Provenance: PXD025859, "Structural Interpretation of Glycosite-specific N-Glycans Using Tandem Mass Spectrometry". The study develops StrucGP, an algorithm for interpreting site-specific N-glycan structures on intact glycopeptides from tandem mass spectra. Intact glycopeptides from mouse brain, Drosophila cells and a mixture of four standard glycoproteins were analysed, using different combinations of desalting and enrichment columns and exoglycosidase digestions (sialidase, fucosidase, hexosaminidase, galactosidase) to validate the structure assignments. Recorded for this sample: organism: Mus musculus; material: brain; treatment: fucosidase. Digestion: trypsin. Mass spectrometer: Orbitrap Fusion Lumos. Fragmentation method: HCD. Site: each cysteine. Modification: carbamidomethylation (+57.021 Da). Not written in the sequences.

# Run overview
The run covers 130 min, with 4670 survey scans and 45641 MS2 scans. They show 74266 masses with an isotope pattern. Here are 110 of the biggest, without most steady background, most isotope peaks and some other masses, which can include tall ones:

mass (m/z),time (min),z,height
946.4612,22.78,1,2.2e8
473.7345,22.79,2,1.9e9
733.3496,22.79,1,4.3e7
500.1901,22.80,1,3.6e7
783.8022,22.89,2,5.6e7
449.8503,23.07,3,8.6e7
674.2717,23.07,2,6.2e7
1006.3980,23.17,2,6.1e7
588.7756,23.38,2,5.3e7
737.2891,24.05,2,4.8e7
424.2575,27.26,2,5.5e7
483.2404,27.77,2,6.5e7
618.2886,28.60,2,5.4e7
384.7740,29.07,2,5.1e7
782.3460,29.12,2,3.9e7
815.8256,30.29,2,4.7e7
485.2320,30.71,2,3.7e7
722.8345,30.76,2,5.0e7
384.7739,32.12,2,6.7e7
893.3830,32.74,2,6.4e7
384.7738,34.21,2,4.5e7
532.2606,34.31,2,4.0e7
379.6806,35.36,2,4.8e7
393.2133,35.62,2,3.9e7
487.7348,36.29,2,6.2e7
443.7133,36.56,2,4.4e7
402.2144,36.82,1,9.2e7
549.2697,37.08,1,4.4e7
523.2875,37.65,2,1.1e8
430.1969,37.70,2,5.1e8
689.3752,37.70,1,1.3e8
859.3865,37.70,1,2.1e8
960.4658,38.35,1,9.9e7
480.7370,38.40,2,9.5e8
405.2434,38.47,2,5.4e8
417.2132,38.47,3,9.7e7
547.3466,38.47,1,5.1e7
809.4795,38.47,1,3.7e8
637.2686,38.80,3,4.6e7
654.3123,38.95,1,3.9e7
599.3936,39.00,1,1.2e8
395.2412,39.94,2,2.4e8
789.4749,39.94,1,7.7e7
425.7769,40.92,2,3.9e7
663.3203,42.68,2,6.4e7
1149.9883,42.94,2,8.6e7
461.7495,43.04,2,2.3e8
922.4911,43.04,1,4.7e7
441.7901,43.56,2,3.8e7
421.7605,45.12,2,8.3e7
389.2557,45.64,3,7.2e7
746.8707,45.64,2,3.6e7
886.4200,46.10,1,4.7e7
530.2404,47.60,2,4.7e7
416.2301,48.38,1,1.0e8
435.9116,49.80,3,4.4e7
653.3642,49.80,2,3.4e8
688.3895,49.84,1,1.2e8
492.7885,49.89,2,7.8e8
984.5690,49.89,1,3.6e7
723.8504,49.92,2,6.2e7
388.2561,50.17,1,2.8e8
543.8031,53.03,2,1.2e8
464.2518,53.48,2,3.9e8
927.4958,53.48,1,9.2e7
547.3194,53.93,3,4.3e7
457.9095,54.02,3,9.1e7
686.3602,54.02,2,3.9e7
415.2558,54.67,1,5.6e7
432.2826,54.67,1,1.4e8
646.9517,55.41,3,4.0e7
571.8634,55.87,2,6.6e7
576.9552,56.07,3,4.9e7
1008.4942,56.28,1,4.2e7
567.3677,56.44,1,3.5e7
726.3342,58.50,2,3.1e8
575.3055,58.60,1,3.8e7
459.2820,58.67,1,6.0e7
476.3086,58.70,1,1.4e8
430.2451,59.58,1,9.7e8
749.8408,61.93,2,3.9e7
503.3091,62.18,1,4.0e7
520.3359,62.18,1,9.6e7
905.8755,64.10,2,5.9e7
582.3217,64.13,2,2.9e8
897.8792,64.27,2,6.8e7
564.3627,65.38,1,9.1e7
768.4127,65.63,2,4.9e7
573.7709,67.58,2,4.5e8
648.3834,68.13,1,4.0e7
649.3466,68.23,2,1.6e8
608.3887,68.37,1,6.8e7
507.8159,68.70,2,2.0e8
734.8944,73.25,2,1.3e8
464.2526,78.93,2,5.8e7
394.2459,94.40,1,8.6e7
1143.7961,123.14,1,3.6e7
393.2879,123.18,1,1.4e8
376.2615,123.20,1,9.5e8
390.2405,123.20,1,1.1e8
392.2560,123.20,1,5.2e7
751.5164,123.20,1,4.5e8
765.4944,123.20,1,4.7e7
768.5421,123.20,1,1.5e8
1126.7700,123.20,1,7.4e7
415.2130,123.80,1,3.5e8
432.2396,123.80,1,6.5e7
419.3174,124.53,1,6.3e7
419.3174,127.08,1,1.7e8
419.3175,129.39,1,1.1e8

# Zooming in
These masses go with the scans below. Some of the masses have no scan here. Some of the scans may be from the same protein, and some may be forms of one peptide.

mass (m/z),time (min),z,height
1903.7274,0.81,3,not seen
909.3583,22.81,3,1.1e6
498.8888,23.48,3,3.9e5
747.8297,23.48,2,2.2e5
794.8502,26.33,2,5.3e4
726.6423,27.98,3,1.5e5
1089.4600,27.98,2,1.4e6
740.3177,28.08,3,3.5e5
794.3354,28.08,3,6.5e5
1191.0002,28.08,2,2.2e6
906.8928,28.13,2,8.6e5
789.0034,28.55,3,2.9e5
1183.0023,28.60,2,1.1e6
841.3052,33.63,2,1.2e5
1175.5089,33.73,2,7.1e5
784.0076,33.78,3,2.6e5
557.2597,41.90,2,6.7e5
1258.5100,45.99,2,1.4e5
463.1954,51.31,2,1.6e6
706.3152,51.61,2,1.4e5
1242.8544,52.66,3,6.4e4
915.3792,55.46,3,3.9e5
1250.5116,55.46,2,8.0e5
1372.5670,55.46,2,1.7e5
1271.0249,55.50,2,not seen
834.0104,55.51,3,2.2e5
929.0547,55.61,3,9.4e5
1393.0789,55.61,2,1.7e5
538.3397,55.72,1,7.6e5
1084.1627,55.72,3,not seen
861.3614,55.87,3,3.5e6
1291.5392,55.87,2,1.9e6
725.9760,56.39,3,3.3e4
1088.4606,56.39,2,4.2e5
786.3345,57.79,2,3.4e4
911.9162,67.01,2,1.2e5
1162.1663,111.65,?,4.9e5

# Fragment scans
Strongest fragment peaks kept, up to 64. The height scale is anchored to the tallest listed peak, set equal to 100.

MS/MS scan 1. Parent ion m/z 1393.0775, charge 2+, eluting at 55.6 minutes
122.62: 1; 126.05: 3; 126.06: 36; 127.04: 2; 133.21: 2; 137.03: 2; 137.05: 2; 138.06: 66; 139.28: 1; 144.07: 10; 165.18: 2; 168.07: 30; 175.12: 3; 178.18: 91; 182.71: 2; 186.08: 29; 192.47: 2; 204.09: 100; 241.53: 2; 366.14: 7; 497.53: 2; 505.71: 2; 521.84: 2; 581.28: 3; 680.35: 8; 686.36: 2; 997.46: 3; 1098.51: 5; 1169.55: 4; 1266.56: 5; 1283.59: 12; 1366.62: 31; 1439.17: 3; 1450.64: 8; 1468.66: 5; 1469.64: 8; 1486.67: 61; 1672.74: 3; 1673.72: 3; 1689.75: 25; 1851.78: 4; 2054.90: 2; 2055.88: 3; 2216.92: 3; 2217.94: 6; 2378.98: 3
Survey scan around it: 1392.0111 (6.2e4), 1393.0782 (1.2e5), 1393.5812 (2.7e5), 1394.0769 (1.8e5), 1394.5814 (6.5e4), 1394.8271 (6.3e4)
Assignment: N(+1501.56)ATGMEVGWYR
P(correct): 90%
Source protein: Myelin-oligodendrocyte glycoprotein (Mog, Q61885)
Interpreted peaks: 175.12 [y1+], 581.28 [y4+], 680.35 [y5+], 997.46 [y8+], 1098.51 [y9+], 1169.55 [y10+], 138.06 [ox HexNAc fragment], 144.07 [ox HexNAc fragment], 168.07 [ox HexNAc-2H2O], 186.08 [ox HexNAc-H2O], 204.09 [ox HexNAc], 366.14 [ox HexHexNAc], 1283.59 [Y0+], 1486.67 [Y1+], 1689.75 [Y2+], 1851.78 [Y3+]

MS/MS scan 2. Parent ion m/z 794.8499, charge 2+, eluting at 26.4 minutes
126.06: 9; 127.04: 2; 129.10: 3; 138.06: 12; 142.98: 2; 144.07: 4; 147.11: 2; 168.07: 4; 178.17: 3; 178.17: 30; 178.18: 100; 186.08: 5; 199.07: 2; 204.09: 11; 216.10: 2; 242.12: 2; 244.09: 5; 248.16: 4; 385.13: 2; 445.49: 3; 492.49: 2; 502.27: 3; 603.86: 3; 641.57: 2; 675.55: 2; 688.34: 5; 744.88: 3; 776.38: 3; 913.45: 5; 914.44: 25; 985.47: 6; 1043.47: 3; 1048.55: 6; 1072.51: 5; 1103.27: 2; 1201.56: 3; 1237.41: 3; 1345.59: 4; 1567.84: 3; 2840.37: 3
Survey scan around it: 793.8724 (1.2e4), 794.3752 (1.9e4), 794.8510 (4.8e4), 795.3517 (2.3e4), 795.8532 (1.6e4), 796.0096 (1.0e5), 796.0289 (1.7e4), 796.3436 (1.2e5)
Assignment: NEGSESAPEGQ(+0.98)AQQR
P(correct): 90%
Source protein: Y-box-binding protein 1 (Ybx1, P62960)
Interpreted peaks: 502.27 [y4+], 688.34 [y6+], 914.44 [y8+], 985.47 [y9+], 1072.51 [y10+], 1201.56 [y11+], 1345.59 [y13+], 244.09 [b2+], 216.10 [a2+]

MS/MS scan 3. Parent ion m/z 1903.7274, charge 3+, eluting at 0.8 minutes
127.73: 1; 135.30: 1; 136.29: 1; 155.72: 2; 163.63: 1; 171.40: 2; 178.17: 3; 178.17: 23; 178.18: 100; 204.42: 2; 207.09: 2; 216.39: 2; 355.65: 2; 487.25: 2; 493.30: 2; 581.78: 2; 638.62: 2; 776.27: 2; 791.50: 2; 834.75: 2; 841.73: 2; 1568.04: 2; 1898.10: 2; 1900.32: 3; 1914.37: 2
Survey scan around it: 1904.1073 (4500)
Assignment: unassigned

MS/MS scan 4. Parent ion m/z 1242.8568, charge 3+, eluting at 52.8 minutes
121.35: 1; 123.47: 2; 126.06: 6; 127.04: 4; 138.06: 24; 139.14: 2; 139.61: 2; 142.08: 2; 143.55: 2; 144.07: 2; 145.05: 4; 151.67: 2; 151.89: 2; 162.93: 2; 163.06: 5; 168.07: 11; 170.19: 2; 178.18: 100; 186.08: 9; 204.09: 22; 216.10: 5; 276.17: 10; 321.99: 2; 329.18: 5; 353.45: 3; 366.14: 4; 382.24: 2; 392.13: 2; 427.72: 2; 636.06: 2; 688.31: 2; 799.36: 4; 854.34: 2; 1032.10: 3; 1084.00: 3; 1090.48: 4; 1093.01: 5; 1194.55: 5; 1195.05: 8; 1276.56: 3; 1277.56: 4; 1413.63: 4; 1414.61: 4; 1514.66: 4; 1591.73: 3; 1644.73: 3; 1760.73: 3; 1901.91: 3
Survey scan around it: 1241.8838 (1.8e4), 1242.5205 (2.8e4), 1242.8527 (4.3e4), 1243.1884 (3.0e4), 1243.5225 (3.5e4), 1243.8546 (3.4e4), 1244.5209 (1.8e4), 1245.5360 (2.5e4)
Assignment: SQLVNETHWQYYGTSDTR carrying about 1541 Da of N-glycan of unsettled composition, taking the precursor as the M+1 isotope peak
P(correct): 90%
Source protein: Sushi domain-containing protein 2 (Susd2, Q9DBX3)
Interpreted peaks: 276.17 [y2+], 799.36 [y7+], 1090.48 [y9+], 1276.56 [y10+], 1413.63 [y11+], 1514.66 [y12+], 216.10 [b2+], 329.18 [b3+], 138.06 [ox HexNAc fragment], 144.07 [ox HexNAc fragment], 168.07 [ox HexNAc-2H2O], 186.08 [ox HexNAc-H2O], 204.09 [ox HexNAc], 366.14 [ox HexHexNAc], 1093.01 [Y0++], 1194.55 [Y1++], 1195.05 [Y1++ iso1], 1277.56 [y10+ iso1]

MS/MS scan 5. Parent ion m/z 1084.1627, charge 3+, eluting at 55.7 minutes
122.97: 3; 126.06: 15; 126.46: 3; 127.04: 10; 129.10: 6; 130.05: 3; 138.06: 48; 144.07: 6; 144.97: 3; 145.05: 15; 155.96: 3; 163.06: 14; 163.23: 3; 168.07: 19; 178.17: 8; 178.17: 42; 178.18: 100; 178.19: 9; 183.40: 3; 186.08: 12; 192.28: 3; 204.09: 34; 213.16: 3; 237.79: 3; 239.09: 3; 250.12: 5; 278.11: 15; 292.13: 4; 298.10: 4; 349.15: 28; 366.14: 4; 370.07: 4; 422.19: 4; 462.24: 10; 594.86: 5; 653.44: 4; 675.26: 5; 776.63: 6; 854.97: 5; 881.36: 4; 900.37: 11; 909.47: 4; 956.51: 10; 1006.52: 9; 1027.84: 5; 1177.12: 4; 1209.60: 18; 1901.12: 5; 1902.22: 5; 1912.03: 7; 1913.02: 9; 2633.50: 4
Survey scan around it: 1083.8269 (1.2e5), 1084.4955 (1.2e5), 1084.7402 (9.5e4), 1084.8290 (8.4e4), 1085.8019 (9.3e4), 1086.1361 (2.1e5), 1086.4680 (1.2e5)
Assignment: NYAIIKPIGFN(+1540.53)ETTK via the M+1 peak
P(correct): 90%
Source protein: Integrin beta-8 (Itgb8, Q0VBD0)
Interpreted peaks: 909.47 [y8+], 1006.52 [y9+], 278.11 [b2+], 349.15 [b3+], 462.24 [b4+], 129.10 [y1-H2O+], 250.12 [a2+], 138.06 [ox HexNAc fragment], 144.07 [ox HexNAc fragment], 168.07 [ox HexNAc-2H2O], 186.08 [ox HexNAc-H2O], 204.09 [ox HexNAc], 366.14 [ox HexHexNAc], 854.97 [Y0++], 956.51 [Y1++]

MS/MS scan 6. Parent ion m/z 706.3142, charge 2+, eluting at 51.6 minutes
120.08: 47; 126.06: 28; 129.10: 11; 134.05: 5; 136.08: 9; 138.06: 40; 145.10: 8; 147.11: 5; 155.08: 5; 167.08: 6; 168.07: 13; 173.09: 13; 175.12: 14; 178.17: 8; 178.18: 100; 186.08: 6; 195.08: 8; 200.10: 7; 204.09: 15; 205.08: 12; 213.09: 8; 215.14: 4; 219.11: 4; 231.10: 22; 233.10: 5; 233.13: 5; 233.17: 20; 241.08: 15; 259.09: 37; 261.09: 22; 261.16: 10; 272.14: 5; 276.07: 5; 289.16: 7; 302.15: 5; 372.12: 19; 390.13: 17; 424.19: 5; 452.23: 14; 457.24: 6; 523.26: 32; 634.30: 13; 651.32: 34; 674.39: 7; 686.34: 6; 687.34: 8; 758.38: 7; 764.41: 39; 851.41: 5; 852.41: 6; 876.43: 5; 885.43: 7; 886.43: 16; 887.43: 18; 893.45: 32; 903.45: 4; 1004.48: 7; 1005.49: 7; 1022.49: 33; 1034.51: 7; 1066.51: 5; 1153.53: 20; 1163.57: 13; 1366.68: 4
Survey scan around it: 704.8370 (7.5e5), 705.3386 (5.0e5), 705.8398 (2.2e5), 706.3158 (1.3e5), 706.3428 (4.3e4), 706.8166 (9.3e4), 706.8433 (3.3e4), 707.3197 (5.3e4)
Assignment: EEMEELQAYNR
P(correct): 99%
Source protein: Adenylate cyclase type 5 (Adcy5, P84309) (or a close relative)
Interpreted peaks: 175.12 [y1+], 289.16 [y2+], 452.23 [y3+], 523.26 [y4+], 651.32 [y5+], 764.41 [y6+], 893.45 [y7+], 1022.49 [y8+], 1153.53 [y9+], 259.09 [b2+], 390.13 [b3+], 272.14 [y2-NH3+], 634.30 [y5-NH3+], 876.43 [y7-NH3+], 1004.48 [y8-H2O+], 241.08 [b2-H2O+], 372.12 [b3-H2O+], 231.10 [a2+], 200.10 [int. QA], 233.10 [int. EM-CO], 261.09 [int. EM], 136.08 [imm(Y)], 1005.49 [y8-H2O+ iso1]

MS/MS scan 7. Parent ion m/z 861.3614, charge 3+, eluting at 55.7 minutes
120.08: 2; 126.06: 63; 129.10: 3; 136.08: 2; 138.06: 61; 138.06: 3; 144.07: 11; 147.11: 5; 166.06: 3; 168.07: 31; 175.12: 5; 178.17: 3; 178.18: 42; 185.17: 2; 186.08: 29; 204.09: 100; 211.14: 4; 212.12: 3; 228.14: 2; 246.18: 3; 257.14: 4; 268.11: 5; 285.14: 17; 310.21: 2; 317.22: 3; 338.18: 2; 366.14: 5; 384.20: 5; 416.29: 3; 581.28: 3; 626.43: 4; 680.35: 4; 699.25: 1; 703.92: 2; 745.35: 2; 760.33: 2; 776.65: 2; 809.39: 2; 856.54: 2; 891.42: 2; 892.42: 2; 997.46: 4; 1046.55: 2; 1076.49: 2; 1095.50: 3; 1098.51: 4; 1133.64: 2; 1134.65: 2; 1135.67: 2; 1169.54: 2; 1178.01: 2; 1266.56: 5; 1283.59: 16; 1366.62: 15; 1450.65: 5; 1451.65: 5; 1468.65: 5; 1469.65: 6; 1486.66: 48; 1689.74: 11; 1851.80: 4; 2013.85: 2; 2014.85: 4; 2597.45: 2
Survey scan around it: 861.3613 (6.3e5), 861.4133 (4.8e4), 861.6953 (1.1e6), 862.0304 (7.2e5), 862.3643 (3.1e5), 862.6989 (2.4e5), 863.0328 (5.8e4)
Assignment: N(+1298.48)ATGMEVGWYR
P(correct): 90%
Source protein: Myelin-oligodendrocyte glycoprotein (Mog, Q61885)
Interpreted peaks: 175.12 [y1+], 338.18 [y2+], 581.28 [y4+], 680.35 [y5+], 809.39 [y6+], 997.46 [y8+], 1098.51 [y9+], 1169.54 [y10+], 760.33 [b8+], 138.06 [ox HexNAc fragment], 144.07 [ox HexNAc fragment], 168.07 [ox HexNAc-2H2O], 186.08 [ox HexNAc-H2O], 204.09 [ox HexNAc], 366.14 [ox HexHexNAc], 1283.59 [Y0+], 1486.66 [Y1+], 1689.74 [Y2+], 1851.80 [Y3+], 2013.85 [Y4+], 136.08 [imm(Y)], 2014.85 [Y4+ iso1]

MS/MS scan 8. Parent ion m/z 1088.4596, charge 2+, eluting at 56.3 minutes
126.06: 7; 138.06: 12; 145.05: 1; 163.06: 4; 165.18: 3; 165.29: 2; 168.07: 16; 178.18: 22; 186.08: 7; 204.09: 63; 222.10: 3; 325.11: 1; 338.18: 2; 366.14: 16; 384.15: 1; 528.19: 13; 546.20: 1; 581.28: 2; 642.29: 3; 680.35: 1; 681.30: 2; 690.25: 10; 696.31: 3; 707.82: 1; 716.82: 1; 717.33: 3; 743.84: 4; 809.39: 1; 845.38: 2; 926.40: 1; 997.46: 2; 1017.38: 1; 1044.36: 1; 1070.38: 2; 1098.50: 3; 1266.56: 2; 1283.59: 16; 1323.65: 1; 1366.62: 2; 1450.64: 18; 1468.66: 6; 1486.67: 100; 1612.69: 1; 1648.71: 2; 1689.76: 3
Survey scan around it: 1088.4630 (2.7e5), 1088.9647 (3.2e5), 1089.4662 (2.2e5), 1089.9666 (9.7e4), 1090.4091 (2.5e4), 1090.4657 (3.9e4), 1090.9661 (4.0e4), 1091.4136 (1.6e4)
Assignment: N(+892.32)ATGMEVGWYR
P(correct): 90%
Source protein: Myelin-oligodendrocyte glycoprotein (Mog, Q61885)
Interpreted peaks: 338.18 [y2+], 581.28 [y4+], 680.35 [y5+], 809.39 [y6+], 997.46 [y8+], 1098.50 [y9+], 138.06 [ox HexNAc fragment], 168.07 [ox HexNAc-2H2O], 186.08 [ox HexNAc-H2O], 204.09 [ox HexNAc], 366.14 [ox HexHexNAc], 528.19 [ox Hex2HexNAc], 642.29 [Y0++], 743.84 [Y1++], 845.38 [Y2++], 926.40 [Y3++], 1283.59 [Y0+], 1486.67 [Y1+], 1689.76 [Y2+]

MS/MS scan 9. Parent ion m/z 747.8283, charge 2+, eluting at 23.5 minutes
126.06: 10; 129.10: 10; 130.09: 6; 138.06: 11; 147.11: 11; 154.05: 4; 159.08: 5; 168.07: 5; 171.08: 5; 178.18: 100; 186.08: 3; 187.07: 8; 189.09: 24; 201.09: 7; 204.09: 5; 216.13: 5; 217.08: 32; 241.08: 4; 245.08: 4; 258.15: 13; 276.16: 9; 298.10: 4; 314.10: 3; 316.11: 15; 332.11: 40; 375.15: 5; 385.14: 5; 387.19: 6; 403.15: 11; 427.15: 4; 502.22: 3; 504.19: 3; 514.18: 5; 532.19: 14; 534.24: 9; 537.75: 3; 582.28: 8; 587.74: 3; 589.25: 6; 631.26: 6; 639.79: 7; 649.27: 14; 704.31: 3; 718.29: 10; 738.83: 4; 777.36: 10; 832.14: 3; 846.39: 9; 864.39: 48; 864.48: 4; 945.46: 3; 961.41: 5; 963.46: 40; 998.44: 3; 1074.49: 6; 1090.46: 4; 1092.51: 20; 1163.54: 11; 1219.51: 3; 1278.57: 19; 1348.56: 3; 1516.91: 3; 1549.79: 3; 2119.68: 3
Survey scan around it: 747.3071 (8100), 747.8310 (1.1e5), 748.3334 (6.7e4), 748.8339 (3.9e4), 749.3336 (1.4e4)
Assignment: SEDAEVSKDEEEK
P(correct): 99%
Source protein: High mobility group nucleosome-binding domain-containing protein 5 (Hmgn5, Q9JL35)
Interpreted peaks: 147.11 [y1+], 276.16 [y2+], 534.24 [y4+], 649.27 [y5+], 777.36 [y6+], 864.39 [y7+], 963.46 [y8+], 1092.51 [y9+], 1163.54 [y10+], 582.28 [y10++], 1278.57 [y11+], 639.79 [y11++], 704.31 [y12++], 217.08 [b2+], 332.11 [b3+], 403.15 [b4+], 532.19 [b5+], 631.26 [b6+], 718.29 [b7+], 846.39 [b8+], 961.41 [b9+], 1090.46 [b10+], 1219.51 [b11+], 129.10 [y1-H2O+], 130.09 [y1-NH3+], 258.15 [y2-H2O+], 387.19 [y3-H2O+], 945.46 [y8-H2O+], 1074.49 [y9-H2O+], 537.75 [y9-H2O++], 314.10 [b3-H2O+], 385.14 [b4-H2O+], 514.18 [b5-H2O+], 189.09 [a2+], 375.15 [a4+], 504.19 [a5+], 738.83 [parent-H2O++], 159.08 [int. DA-CO], 187.07 [int. DA], 201.09 [int. AE], 216.13 [int. SK], 245.08 [int. ED], 298.10 [int. EDA-H2O], 316.11 [int. EDA], 502.22 [int. KDEE]

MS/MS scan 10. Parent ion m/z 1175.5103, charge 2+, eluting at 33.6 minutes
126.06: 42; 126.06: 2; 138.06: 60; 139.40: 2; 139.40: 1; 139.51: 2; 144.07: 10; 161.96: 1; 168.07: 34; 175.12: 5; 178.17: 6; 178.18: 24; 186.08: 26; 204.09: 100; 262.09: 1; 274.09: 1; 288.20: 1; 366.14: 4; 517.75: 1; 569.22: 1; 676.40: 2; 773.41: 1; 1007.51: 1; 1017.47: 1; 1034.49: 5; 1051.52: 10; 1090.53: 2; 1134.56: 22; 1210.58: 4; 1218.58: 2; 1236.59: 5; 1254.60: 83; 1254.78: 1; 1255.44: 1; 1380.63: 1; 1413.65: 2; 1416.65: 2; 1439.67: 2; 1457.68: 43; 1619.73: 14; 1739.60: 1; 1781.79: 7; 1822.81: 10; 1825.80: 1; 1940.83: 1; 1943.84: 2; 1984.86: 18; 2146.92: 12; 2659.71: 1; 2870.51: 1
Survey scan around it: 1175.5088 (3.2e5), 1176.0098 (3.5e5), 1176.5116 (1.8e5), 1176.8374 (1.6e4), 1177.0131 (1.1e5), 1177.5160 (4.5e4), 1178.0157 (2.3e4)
Assignment: TCNSSLTLR carrying about 1298 Da of N-glycan of unsettled composition
P(correct): 90%
Source protein: Metabotropic glutamate receptor 5 (Grm5, Q3UVX5)
Interpreted peaks: 175.12 [y1+], 288.20 [y2+], 676.40 [y6+], 262.09 [b2+], 773.41 [y7-NH3+], 138.06 [ox HexNAc fragment], 144.07 [ox HexNAc fragment], 168.07 [ox HexNAc-2H2O], 186.08 [ox HexNAc-H2O], 204.09 [ox HexNAc], 366.14 [ox HexHexNAc], 1051.52 [Y0+], 1254.60 [Y1+], 1457.68 [Y2+], 1619.73 [Y3+], 1781.79 [Y4+], 1943.84 [Y5+]

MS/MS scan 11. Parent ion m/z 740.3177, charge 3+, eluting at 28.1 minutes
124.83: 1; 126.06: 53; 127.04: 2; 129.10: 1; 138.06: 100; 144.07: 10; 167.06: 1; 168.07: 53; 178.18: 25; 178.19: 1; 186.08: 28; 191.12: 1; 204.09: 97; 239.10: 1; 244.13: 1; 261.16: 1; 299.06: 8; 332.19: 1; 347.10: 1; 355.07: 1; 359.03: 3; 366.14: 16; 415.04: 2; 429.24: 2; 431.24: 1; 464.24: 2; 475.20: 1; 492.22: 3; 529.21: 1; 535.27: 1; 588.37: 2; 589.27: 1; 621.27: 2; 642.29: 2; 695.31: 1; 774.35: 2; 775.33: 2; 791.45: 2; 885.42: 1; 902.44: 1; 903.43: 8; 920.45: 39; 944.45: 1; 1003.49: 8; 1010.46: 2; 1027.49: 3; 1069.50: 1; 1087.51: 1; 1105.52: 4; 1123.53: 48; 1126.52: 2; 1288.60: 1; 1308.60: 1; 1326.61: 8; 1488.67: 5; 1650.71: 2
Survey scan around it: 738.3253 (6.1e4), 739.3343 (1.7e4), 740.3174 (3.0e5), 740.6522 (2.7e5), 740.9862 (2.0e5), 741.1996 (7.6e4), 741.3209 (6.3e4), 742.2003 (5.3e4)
Assignment: LSVECAN(+1298.48)K
P(correct): 90%
Source protein: Synaptophysin (Syp, Q62277)
Interpreted peaks: 261.16 [y2+], 332.19 [y3+], 492.22 [y4+], 621.27 [y5+], 429.24 [b4+], 589.27 [b5+], 774.35 [b7+], 129.10 [y1-H2O+], 244.13 [y2-NH3+], 475.20 [y4-NH3+], 642.29 [b6-H2O+], 138.06 [ox HexNAc fragment], 144.07 [ox HexNAc fragment], 168.07 [ox HexNAc-2H2O], 186.08 [ox HexNAc-H2O], 204.09 [ox HexNAc], 366.14 [ox HexHexNAc], 920.45 [Y0+], 1123.53 [Y1+], 1326.61 [Y2+], 1488.67 [Y3+], 1650.71 [Y4+]

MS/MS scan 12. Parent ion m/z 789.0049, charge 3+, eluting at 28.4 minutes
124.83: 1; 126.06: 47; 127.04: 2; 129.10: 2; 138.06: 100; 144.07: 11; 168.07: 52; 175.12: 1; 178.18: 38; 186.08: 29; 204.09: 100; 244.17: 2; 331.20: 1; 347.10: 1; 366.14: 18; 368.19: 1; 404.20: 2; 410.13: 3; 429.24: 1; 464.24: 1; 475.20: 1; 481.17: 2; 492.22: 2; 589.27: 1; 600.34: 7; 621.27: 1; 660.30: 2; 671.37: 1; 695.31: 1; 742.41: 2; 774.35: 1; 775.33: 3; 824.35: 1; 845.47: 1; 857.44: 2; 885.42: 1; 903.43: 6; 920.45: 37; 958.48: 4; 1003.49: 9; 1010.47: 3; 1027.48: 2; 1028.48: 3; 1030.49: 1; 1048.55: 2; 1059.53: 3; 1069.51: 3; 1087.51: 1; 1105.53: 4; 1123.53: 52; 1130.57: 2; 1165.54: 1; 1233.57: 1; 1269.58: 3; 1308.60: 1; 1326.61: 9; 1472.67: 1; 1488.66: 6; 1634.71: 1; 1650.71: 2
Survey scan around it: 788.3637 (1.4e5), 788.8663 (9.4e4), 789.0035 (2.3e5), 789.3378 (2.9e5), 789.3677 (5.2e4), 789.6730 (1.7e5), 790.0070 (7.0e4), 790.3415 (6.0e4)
Assignment: LSVECAN(+1444.53)K
P(correct): 90%
Source protein: Synaptophysin (Syp, Q62277)
Interpreted peaks: 492.22 [y4+], 621.27 [y5+], 429.24 [b4+], 589.27 [b5+], 660.30 [b6+], 774.35 [b7+], 129.10 [y1-H2O+], 475.20 [y4-NH3+], 138.06 [ox HexNAc fragment], 144.07 [ox HexNAc fragment], 168.07 [ox HexNAc-2H2O], 186.08 [ox HexNAc-H2O], 204.09 [ox HexNAc], 366.14 [ox HexHexNAc], 920.45 [Y0+], 1123.53 [Y1+], 1269.58 [Y1+Fuc+], 1326.61 [Y2+], 1472.67 [Y2+Fuc+], 1488.66 [Y3+], 1650.71 [Y4+]

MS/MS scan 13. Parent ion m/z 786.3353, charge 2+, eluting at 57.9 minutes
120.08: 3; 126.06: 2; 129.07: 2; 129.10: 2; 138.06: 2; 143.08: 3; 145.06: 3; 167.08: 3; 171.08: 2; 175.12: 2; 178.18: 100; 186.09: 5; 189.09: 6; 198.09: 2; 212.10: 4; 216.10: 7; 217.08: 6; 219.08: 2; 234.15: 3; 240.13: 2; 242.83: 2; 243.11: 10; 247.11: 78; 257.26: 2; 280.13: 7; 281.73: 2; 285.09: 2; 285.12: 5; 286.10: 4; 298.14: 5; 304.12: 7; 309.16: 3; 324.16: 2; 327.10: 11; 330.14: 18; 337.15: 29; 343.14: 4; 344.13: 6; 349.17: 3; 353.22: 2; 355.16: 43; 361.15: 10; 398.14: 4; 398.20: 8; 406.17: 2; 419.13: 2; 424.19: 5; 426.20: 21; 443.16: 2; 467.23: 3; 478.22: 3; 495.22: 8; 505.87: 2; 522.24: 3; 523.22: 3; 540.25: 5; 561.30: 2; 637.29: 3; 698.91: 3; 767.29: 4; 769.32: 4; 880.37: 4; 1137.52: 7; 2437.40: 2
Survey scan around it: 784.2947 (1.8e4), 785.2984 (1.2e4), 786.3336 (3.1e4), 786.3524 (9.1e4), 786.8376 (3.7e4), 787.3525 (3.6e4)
Assignment: SESMGSLLCEEDSK
P(correct): 90%
Source protein: Sorbin and SH3 domain-containing protein 2 (Sorbs2, Q3UTJ2)
Interpreted peaks: 234.15 [y2+], 349.17 [y3+], 478.22 [y4+], 767.29 [y6+], 880.37 [y7+], 1137.52 [y10+], 217.08 [b2+], 304.12 [b3+], 129.10 [y1-H2O+], 286.10 [b3-H2O+], 189.09 [a2+]

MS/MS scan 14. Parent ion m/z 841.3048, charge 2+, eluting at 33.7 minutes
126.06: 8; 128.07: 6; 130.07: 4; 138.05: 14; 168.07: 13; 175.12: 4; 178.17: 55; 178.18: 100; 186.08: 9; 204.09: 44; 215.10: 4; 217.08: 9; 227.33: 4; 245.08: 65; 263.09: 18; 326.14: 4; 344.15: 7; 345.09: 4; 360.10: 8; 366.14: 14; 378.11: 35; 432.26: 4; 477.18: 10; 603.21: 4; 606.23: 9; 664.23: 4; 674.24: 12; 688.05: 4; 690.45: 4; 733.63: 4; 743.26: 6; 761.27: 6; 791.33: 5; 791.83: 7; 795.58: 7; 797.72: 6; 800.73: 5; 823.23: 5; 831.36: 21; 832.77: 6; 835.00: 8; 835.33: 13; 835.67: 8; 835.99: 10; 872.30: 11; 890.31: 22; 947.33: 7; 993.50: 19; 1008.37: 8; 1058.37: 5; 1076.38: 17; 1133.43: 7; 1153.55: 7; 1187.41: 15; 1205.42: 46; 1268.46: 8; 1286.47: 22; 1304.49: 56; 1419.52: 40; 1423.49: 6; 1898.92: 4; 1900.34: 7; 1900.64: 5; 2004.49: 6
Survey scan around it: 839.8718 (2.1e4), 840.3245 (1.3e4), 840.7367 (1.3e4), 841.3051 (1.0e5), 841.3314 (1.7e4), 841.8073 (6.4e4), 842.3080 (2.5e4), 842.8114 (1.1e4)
Assignment: GGGSGGGDESEGEEVDED
P(correct): 99%
Source protein: Transcriptional regulator protein Pur-beta (Purb, O35295)
Interpreted peaks: 263.09 [y2+], 378.11 [y3+], 477.18 [y4+], 606.23 [y5+], 1008.37 [y9+], 1423.49 [y14+], 674.24 [b9+], 761.27 [b10+], 890.31 [b11+], 947.33 [b12+], 1076.38 [b13+], 1205.42 [b14+], 1304.49 [b15+], 1419.52 [b16+], 245.08 [y2-H2O+], 360.10 [y3-H2O+], 743.26 [b10-H2O+], 872.30 [b11-H2O+], 1058.37 [b13-H2O+], 1187.41 [b14-H2O+], 1286.47 [b15-H2O+], 215.10 [int. VD], 217.08 [int. ES], 326.14 [int. EVD-H2O], 344.15 [int. EVD]

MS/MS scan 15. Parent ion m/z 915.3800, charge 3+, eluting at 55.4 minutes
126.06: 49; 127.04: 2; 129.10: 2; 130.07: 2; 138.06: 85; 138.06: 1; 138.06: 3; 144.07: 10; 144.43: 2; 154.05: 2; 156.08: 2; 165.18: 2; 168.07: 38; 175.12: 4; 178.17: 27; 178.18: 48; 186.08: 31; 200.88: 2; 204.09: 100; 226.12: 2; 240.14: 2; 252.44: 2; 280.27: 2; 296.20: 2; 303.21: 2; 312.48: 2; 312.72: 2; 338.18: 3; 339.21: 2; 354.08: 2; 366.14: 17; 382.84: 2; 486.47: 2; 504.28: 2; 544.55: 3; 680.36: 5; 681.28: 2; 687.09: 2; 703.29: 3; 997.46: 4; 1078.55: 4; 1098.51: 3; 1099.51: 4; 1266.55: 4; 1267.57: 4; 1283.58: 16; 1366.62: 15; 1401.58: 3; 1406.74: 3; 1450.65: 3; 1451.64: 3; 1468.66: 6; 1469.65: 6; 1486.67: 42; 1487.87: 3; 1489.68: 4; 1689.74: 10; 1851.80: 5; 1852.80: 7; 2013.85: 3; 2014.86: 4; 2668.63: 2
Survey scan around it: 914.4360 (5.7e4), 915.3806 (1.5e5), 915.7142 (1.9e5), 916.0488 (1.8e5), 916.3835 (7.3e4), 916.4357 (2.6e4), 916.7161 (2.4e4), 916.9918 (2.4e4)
Assignment: N(+1460.53)ATGMEVGWYR
P(correct): 90%
Source protein: Myelin-oligodendrocyte glycoprotein (Mog, Q61885)
Interpreted peaks: 175.12 [y1+], 338.18 [y2+], 680.36 [y5+], 997.46 [y8+], 1098.51 [y9+], 138.06 [ox HexNAc fragment], 144.07 [ox HexNAc fragment], 168.07 [ox HexNAc-2H2O], 186.08 [ox HexNAc-H2O], 204.09 [ox HexNAc], 366.14 [ox HexHexNAc], 1283.58 [Y0+], 1486.67 [Y1+], 1689.74 [Y2+], 1851.80 [Y3+], 2013.85 [Y4+], 1099.51 [y9+ iso1], 1852.80 [Y3+ iso1], 2014.86 [Y4+ iso1]

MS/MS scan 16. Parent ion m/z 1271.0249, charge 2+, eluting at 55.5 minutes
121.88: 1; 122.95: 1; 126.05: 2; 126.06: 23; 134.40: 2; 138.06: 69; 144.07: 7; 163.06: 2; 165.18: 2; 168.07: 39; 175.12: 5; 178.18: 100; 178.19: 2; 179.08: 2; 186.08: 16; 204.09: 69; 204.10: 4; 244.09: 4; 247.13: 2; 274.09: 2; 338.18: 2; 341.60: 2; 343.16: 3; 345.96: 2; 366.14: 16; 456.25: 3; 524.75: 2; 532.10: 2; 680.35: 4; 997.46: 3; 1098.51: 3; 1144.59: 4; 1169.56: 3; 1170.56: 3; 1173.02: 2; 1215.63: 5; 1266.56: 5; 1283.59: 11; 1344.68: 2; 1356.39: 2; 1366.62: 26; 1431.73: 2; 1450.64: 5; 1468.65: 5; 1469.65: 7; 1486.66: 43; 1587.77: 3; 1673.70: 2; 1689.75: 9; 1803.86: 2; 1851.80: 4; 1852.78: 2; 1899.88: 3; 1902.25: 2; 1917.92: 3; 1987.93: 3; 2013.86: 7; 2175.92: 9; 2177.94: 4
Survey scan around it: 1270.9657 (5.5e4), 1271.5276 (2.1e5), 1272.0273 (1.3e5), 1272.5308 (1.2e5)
Assignment: N(+1257.45)ATGMEVGWYR
P(correct): 90%
Source protein: Myelin-oligodendrocyte glycoprotein (Mog, Q61885)
Interpreted peaks: 175.12 [y1+], 338.18 [y2+], 680.35 [y5+], 997.46 [y8+], 1098.51 [y9+], 138.06 [ox HexNAc fragment], 144.07 [ox HexNAc fragment], 168.07 [ox HexNAc-2H2O], 186.08 [ox HexNAc-H2O], 204.09 [ox HexNAc], 366.14 [ox HexHexNAc], 1283.59 [Y0+], 1486.66 [Y1+], 1689.75 [Y2+], 1851.80 [Y3+], 2013.86 [Y4+], 2175.92 [Y5+]

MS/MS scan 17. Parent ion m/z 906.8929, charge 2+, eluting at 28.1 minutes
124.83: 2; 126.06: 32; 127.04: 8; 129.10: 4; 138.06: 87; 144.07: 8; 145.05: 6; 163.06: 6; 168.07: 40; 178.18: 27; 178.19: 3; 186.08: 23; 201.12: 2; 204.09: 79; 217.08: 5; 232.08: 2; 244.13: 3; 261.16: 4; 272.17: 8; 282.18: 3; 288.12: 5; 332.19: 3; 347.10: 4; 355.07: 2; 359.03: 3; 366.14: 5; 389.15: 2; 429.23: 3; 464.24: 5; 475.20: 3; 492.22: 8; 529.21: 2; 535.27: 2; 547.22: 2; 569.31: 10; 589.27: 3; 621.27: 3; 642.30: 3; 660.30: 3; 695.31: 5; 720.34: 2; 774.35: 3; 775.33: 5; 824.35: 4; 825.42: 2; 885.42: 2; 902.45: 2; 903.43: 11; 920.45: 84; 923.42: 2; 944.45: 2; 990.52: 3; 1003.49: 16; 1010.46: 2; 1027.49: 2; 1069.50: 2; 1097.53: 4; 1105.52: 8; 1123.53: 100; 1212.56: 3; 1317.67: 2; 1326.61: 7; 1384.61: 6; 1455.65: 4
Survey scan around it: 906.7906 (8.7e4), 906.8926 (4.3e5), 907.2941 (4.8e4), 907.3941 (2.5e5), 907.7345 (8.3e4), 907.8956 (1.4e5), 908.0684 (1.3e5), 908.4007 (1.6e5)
Assignment: LSVECAN(+892.32)K
P(correct): 90%
Source protein: Synaptophysin (Syp, Q62277)
Interpreted peaks: 261.16 [y2+], 332.19 [y3+], 492.22 [y4+], 621.27 [y5+], 720.34 [y6+], 201.12 [b2+], 429.23 [b4+], 589.27 [b5+], 660.30 [b6+], 774.35 [b7+], 129.10 [y1-H2O+], 244.13 [y2-NH3+], 475.20 [y4-NH3+], 282.18 [b3-H2O+], 642.30 [b6-H2O+], 138.06 [ox HexNAc fragment], 144.07 [ox HexNAc fragment], 168.07 [ox HexNAc-2H2O], 186.08 [ox HexNAc-H2O], 204.09 [ox HexNAc], 366.14 [ox HexHexNAc], 920.45 [Y0+], 1123.53 [Y1+], 1326.61 [Y2+], 232.08 [int. CA], 389.15 [int. VEC]

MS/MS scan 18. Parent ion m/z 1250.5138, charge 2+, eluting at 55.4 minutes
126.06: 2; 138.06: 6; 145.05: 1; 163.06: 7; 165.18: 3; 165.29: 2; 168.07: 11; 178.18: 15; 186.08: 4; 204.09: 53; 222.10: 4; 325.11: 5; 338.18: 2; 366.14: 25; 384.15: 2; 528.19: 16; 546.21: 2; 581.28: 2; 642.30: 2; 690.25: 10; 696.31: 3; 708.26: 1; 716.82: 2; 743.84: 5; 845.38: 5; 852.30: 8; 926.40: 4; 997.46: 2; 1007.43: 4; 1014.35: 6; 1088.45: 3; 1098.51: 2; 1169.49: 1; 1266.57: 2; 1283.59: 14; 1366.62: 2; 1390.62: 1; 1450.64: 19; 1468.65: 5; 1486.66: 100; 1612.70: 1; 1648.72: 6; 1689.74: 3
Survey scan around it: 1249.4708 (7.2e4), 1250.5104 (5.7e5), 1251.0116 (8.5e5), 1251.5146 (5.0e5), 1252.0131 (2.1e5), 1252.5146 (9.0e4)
Assignment: N(+1216.42)ATGMEVGWYR
P(correct): 90%
Source protein: Myelin-oligodendrocyte glycoprotein (Mog, Q61885)
Interpreted peaks: 338.18 [y2+], 581.28 [y4+], 997.46 [y8+], 1098.51 [y9+], 138.06 [ox HexNAc fragment], 168.07 [ox HexNAc-2H2O], 186.08 [ox HexNAc-H2O], 204.09 [ox HexNAc], 366.14 [ox HexHexNAc], 528.19 [ox Hex2HexNAc], 642.30 [Y0++], 743.84 [Y1++], 845.38 [Y2++], 926.40 [Y3++], 1007.43 [Y4++], 1088.45 [Y5++], 1283.59 [Y0+], 1486.66 [Y1+], 1689.74 [Y2+]

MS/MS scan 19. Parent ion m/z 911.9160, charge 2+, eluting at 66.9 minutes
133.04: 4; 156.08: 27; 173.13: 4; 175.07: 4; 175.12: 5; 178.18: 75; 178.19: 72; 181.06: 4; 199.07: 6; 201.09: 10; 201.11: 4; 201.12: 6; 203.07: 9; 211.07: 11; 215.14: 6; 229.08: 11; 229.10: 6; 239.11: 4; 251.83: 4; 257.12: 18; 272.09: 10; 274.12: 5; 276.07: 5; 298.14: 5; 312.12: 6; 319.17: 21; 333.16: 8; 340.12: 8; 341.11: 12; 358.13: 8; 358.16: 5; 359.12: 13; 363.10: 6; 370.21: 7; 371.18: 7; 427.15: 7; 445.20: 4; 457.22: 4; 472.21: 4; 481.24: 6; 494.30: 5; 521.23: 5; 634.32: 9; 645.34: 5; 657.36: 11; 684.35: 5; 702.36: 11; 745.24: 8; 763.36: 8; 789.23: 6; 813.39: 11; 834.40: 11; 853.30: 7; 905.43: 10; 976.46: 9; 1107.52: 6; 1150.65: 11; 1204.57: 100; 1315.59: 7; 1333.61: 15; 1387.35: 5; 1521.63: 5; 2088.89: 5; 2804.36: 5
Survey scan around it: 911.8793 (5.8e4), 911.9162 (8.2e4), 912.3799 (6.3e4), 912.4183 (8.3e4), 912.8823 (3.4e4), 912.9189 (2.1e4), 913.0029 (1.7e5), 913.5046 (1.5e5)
Assignment: DSSSLEPMAAAELSDSGR
P(correct): 99%
Source protein: (E3-independent) E2 ubiquitin-conjugating enzyme UBE2O (Ube2o, Q6ZPJ3)
Interpreted peaks: 175.12 [y1+], 319.17 [y3+], 521.23 [y5+], 634.32 [y6+], 763.36 [y7+], 834.40 [y8+], 905.43 [y9+], 976.46 [y10+], 1107.52 [y11+], 1204.57 [y12+], 1333.61 [y13+], 203.07 [b2+], 1315.59 [y13-H2O+], 272.09 [b3-H2O+], 359.12 [b4-H2O+], 472.21 [b5-H2O+], 175.07 [a2+], 274.12 [int. MAA], 371.18 [int. PMAA], 445.20 [int. ELSD]

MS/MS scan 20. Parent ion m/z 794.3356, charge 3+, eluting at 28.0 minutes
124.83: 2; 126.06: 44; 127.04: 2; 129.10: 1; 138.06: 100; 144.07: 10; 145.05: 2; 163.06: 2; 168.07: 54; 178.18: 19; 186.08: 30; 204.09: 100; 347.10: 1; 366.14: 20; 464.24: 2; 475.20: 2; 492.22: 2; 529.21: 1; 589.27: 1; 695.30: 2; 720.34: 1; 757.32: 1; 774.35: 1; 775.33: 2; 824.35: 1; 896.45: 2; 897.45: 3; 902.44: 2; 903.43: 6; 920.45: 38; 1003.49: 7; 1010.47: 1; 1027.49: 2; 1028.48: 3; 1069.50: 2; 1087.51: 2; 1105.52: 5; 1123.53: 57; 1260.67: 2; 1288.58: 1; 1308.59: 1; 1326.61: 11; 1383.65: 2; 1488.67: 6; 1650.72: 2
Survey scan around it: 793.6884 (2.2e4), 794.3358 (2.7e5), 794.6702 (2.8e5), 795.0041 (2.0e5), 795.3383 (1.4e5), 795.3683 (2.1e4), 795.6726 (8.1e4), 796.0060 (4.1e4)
Assignment: LSVECAN(+1460.53)K
P(correct): 90%
Source protein: Synaptophysin (Syp, Q62277)
Interpreted peaks: 492.22 [y4+], 720.34 [y6+], 589.27 [b5+], 774.35 [b7+], 129.10 [y1-H2O+], 475.20 [y4-NH3+], 757.32 [b7-NH3+], 138.06 [ox HexNAc fragment], 144.07 [ox HexNAc fragment], 168.07 [ox HexNAc-2H2O], 186.08 [ox HexNAc-H2O], 204.09 [ox HexNAc], 366.14 [ox HexHexNAc], 920.45 [Y0+], 1123.53 [Y1+], 1326.61 [Y2+], 1488.67 [Y3+], 1650.72 [Y4+]

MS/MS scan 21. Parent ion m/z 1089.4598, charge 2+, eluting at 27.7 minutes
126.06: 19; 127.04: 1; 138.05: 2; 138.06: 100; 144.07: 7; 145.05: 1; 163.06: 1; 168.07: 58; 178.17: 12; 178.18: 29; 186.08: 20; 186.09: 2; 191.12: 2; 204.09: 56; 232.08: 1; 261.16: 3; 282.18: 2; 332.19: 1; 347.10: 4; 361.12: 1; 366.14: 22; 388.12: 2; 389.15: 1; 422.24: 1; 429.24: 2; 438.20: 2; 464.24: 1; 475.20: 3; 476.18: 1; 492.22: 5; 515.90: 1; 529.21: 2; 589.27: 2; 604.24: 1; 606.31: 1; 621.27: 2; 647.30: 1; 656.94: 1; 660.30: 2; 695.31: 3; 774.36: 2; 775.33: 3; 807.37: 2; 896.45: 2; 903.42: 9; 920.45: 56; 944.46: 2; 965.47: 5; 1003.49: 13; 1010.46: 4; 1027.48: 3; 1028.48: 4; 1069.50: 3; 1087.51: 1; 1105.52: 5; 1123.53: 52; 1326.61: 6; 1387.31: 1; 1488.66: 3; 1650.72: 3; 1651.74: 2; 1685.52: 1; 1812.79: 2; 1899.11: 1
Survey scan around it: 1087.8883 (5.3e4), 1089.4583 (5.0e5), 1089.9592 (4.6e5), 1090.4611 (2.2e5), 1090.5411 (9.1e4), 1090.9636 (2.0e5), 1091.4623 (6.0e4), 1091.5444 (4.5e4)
Assignment: LSVECAN(+1257.45)K
P(correct): 90%
Source protein: Synaptophysin (Syp, Q62277)
Interpreted peaks: 261.16 [y2+], 332.19 [y3+], 492.22 [y4+], 621.27 [y5+], 807.37 [y7+], 429.24 [b4+], 589.27 [b5+], 660.30 [b6+], 774.36 [b7+], 475.20 [y4-NH3+], 604.24 [y5-NH3+], 282.18 [b3-H2O+], 138.06 [ox HexNAc fragment], 144.07 [ox HexNAc fragment], 168.07 [ox HexNAc-2H2O], 186.08 [ox HexNAc-H2O], 204.09 [ox HexNAc], 366.14 [ox HexHexNAc], 920.45 [Y0+], 1123.53 [Y1+], 1326.61 [Y2+], 1488.66 [Y3+], 1650.72 [Y4+], 1812.79 [Y5+], 232.08 [int. CA], 361.12 [int. ECA], 389.15 [int. VEC], 476.18 [int. SVEC]

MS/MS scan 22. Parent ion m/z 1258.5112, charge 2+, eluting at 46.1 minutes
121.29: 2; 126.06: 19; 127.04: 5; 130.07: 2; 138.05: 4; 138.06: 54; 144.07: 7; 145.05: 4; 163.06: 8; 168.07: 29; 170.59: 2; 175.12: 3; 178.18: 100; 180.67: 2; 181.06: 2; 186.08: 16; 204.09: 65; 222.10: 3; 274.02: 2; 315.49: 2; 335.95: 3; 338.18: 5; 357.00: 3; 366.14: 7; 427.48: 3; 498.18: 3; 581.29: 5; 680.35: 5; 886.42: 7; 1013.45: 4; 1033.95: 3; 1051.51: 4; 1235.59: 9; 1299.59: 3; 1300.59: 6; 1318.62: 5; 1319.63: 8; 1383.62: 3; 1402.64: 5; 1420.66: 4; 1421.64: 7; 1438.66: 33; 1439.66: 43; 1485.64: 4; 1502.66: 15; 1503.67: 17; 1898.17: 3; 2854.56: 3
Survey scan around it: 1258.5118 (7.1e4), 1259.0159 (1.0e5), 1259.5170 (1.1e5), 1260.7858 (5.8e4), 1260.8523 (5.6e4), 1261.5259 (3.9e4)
Assignment: N(+1216.42)ATGM(+15.99)EVGWYR
P(correct): 90%
Source protein: Myelin-oligodendrocyte glycoprotein (Mog, Q61885)
Interpreted peaks: 175.12 [y1+], 338.18 [y2+], 581.29 [y4+], 680.35 [y5+], 1013.45 [y8+], 138.06 [ox HexNAc fragment], 144.07 [ox HexNAc fragment], 168.07 [ox HexNAc-2H2O], 186.08 [ox HexNAc-H2O], 204.09 [ox HexNAc], 366.14 [ox HexHexNAc], 1299.59 [Y0+], 1502.66 [Y1+], 1503.67 [Y1+ iso1]

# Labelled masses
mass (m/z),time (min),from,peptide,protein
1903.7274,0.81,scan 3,no label,-
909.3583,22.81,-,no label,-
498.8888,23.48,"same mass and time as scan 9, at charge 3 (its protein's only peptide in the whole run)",SEDAEVSKDEEEK,Hmgn5 (rests on one peptide)
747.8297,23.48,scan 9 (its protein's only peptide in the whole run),SEDAEVSKDEEEK,Hmgn5 (rests on one peptide)
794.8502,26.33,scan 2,NEGSESAPEGQ(+0.98)AQQR,Ybx1
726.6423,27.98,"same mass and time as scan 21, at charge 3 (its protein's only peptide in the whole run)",LSVECAN(+1257.45)K,Syp (rests on one peptide)
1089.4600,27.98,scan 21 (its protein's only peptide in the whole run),LSVECAN(+1257.45)K,Syp (rests on one peptide)
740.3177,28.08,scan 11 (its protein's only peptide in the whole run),LSVECAN(+1298.48)K,Syp (rests on one peptide)
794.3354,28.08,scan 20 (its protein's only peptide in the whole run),LSVECAN(+1460.53)K,Syp (rests on one peptide)
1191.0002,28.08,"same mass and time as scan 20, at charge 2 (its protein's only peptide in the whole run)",LSVECAN(+1460.53)K,Syp (rests on one peptide)
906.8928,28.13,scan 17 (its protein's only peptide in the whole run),LSVECAN(+892.32)K,Syp (rests on one peptide)
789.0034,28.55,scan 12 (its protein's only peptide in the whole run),LSVECAN(+1444.53)K,Syp (rests on one peptide)
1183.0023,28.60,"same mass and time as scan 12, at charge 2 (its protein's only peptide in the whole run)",LSVECAN(+1444.53)K,Syp (rests on one peptide)
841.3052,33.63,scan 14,GGGSGGGDESEGEEVDED,Purb
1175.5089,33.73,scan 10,"TCNSSLTLR, glycosylated (about 1298 Da of glycan, composition uncertain)",Grm5
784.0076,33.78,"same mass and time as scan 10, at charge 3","TCNSSLTLR, glycosylated (about 1298 Da of glycan, composition uncertain)",Grm5
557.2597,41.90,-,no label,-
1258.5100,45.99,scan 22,N(+1216.42)ATGM(+15.99)EVGWYR,Mog
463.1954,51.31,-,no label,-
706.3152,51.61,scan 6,EEMEELQAYNR,Adcy5 (or a close relative)
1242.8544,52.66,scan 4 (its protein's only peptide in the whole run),"SQLVNETHWQYYGTSDTR, glycosylated (about 1541 Da of glycan, composition uncertain), taking the precursor as the M+1 isotope peak",Susd2 (rests on one peptide)
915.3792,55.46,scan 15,N(+1460.53)ATGMEVGWYR,Mog
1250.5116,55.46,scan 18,N(+1216.42)ATGMEVGWYR,Mog
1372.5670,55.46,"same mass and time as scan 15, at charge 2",N(+1460.53)ATGMEVGWYR,Mog
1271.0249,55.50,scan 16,N(+1257.45)ATGMEVGWYR,Mog
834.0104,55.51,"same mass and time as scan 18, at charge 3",N(+1216.42)ATGMEVGWYR,Mog
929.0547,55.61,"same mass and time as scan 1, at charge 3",N(+1501.56)ATGMEVGWYR,Mog
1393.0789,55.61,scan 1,N(+1501.56)ATGMEVGWYR,Mog
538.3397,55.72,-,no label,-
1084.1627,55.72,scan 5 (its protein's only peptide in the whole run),NYAIIKPIGFN(+1540.53)ETTK via the M+1 peak,Itgb8 (rests on one peptide)
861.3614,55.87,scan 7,N(+1298.48)ATGMEVGWYR,Mog
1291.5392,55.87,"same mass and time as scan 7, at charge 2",N(+1298.48)ATGMEVGWYR,Mog
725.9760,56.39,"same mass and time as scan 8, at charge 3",N(+892.32)ATGMEVGWYR,Mog
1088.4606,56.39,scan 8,N(+892.32)ATGMEVGWYR,Mog
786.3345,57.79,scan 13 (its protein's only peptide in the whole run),SESMGSLLCEEDSK,Sorbs2 (rests on one peptide)
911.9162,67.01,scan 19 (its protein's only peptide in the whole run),DSSSLEPMAAAELSDSGR,Ube2o (rests on one peptide)
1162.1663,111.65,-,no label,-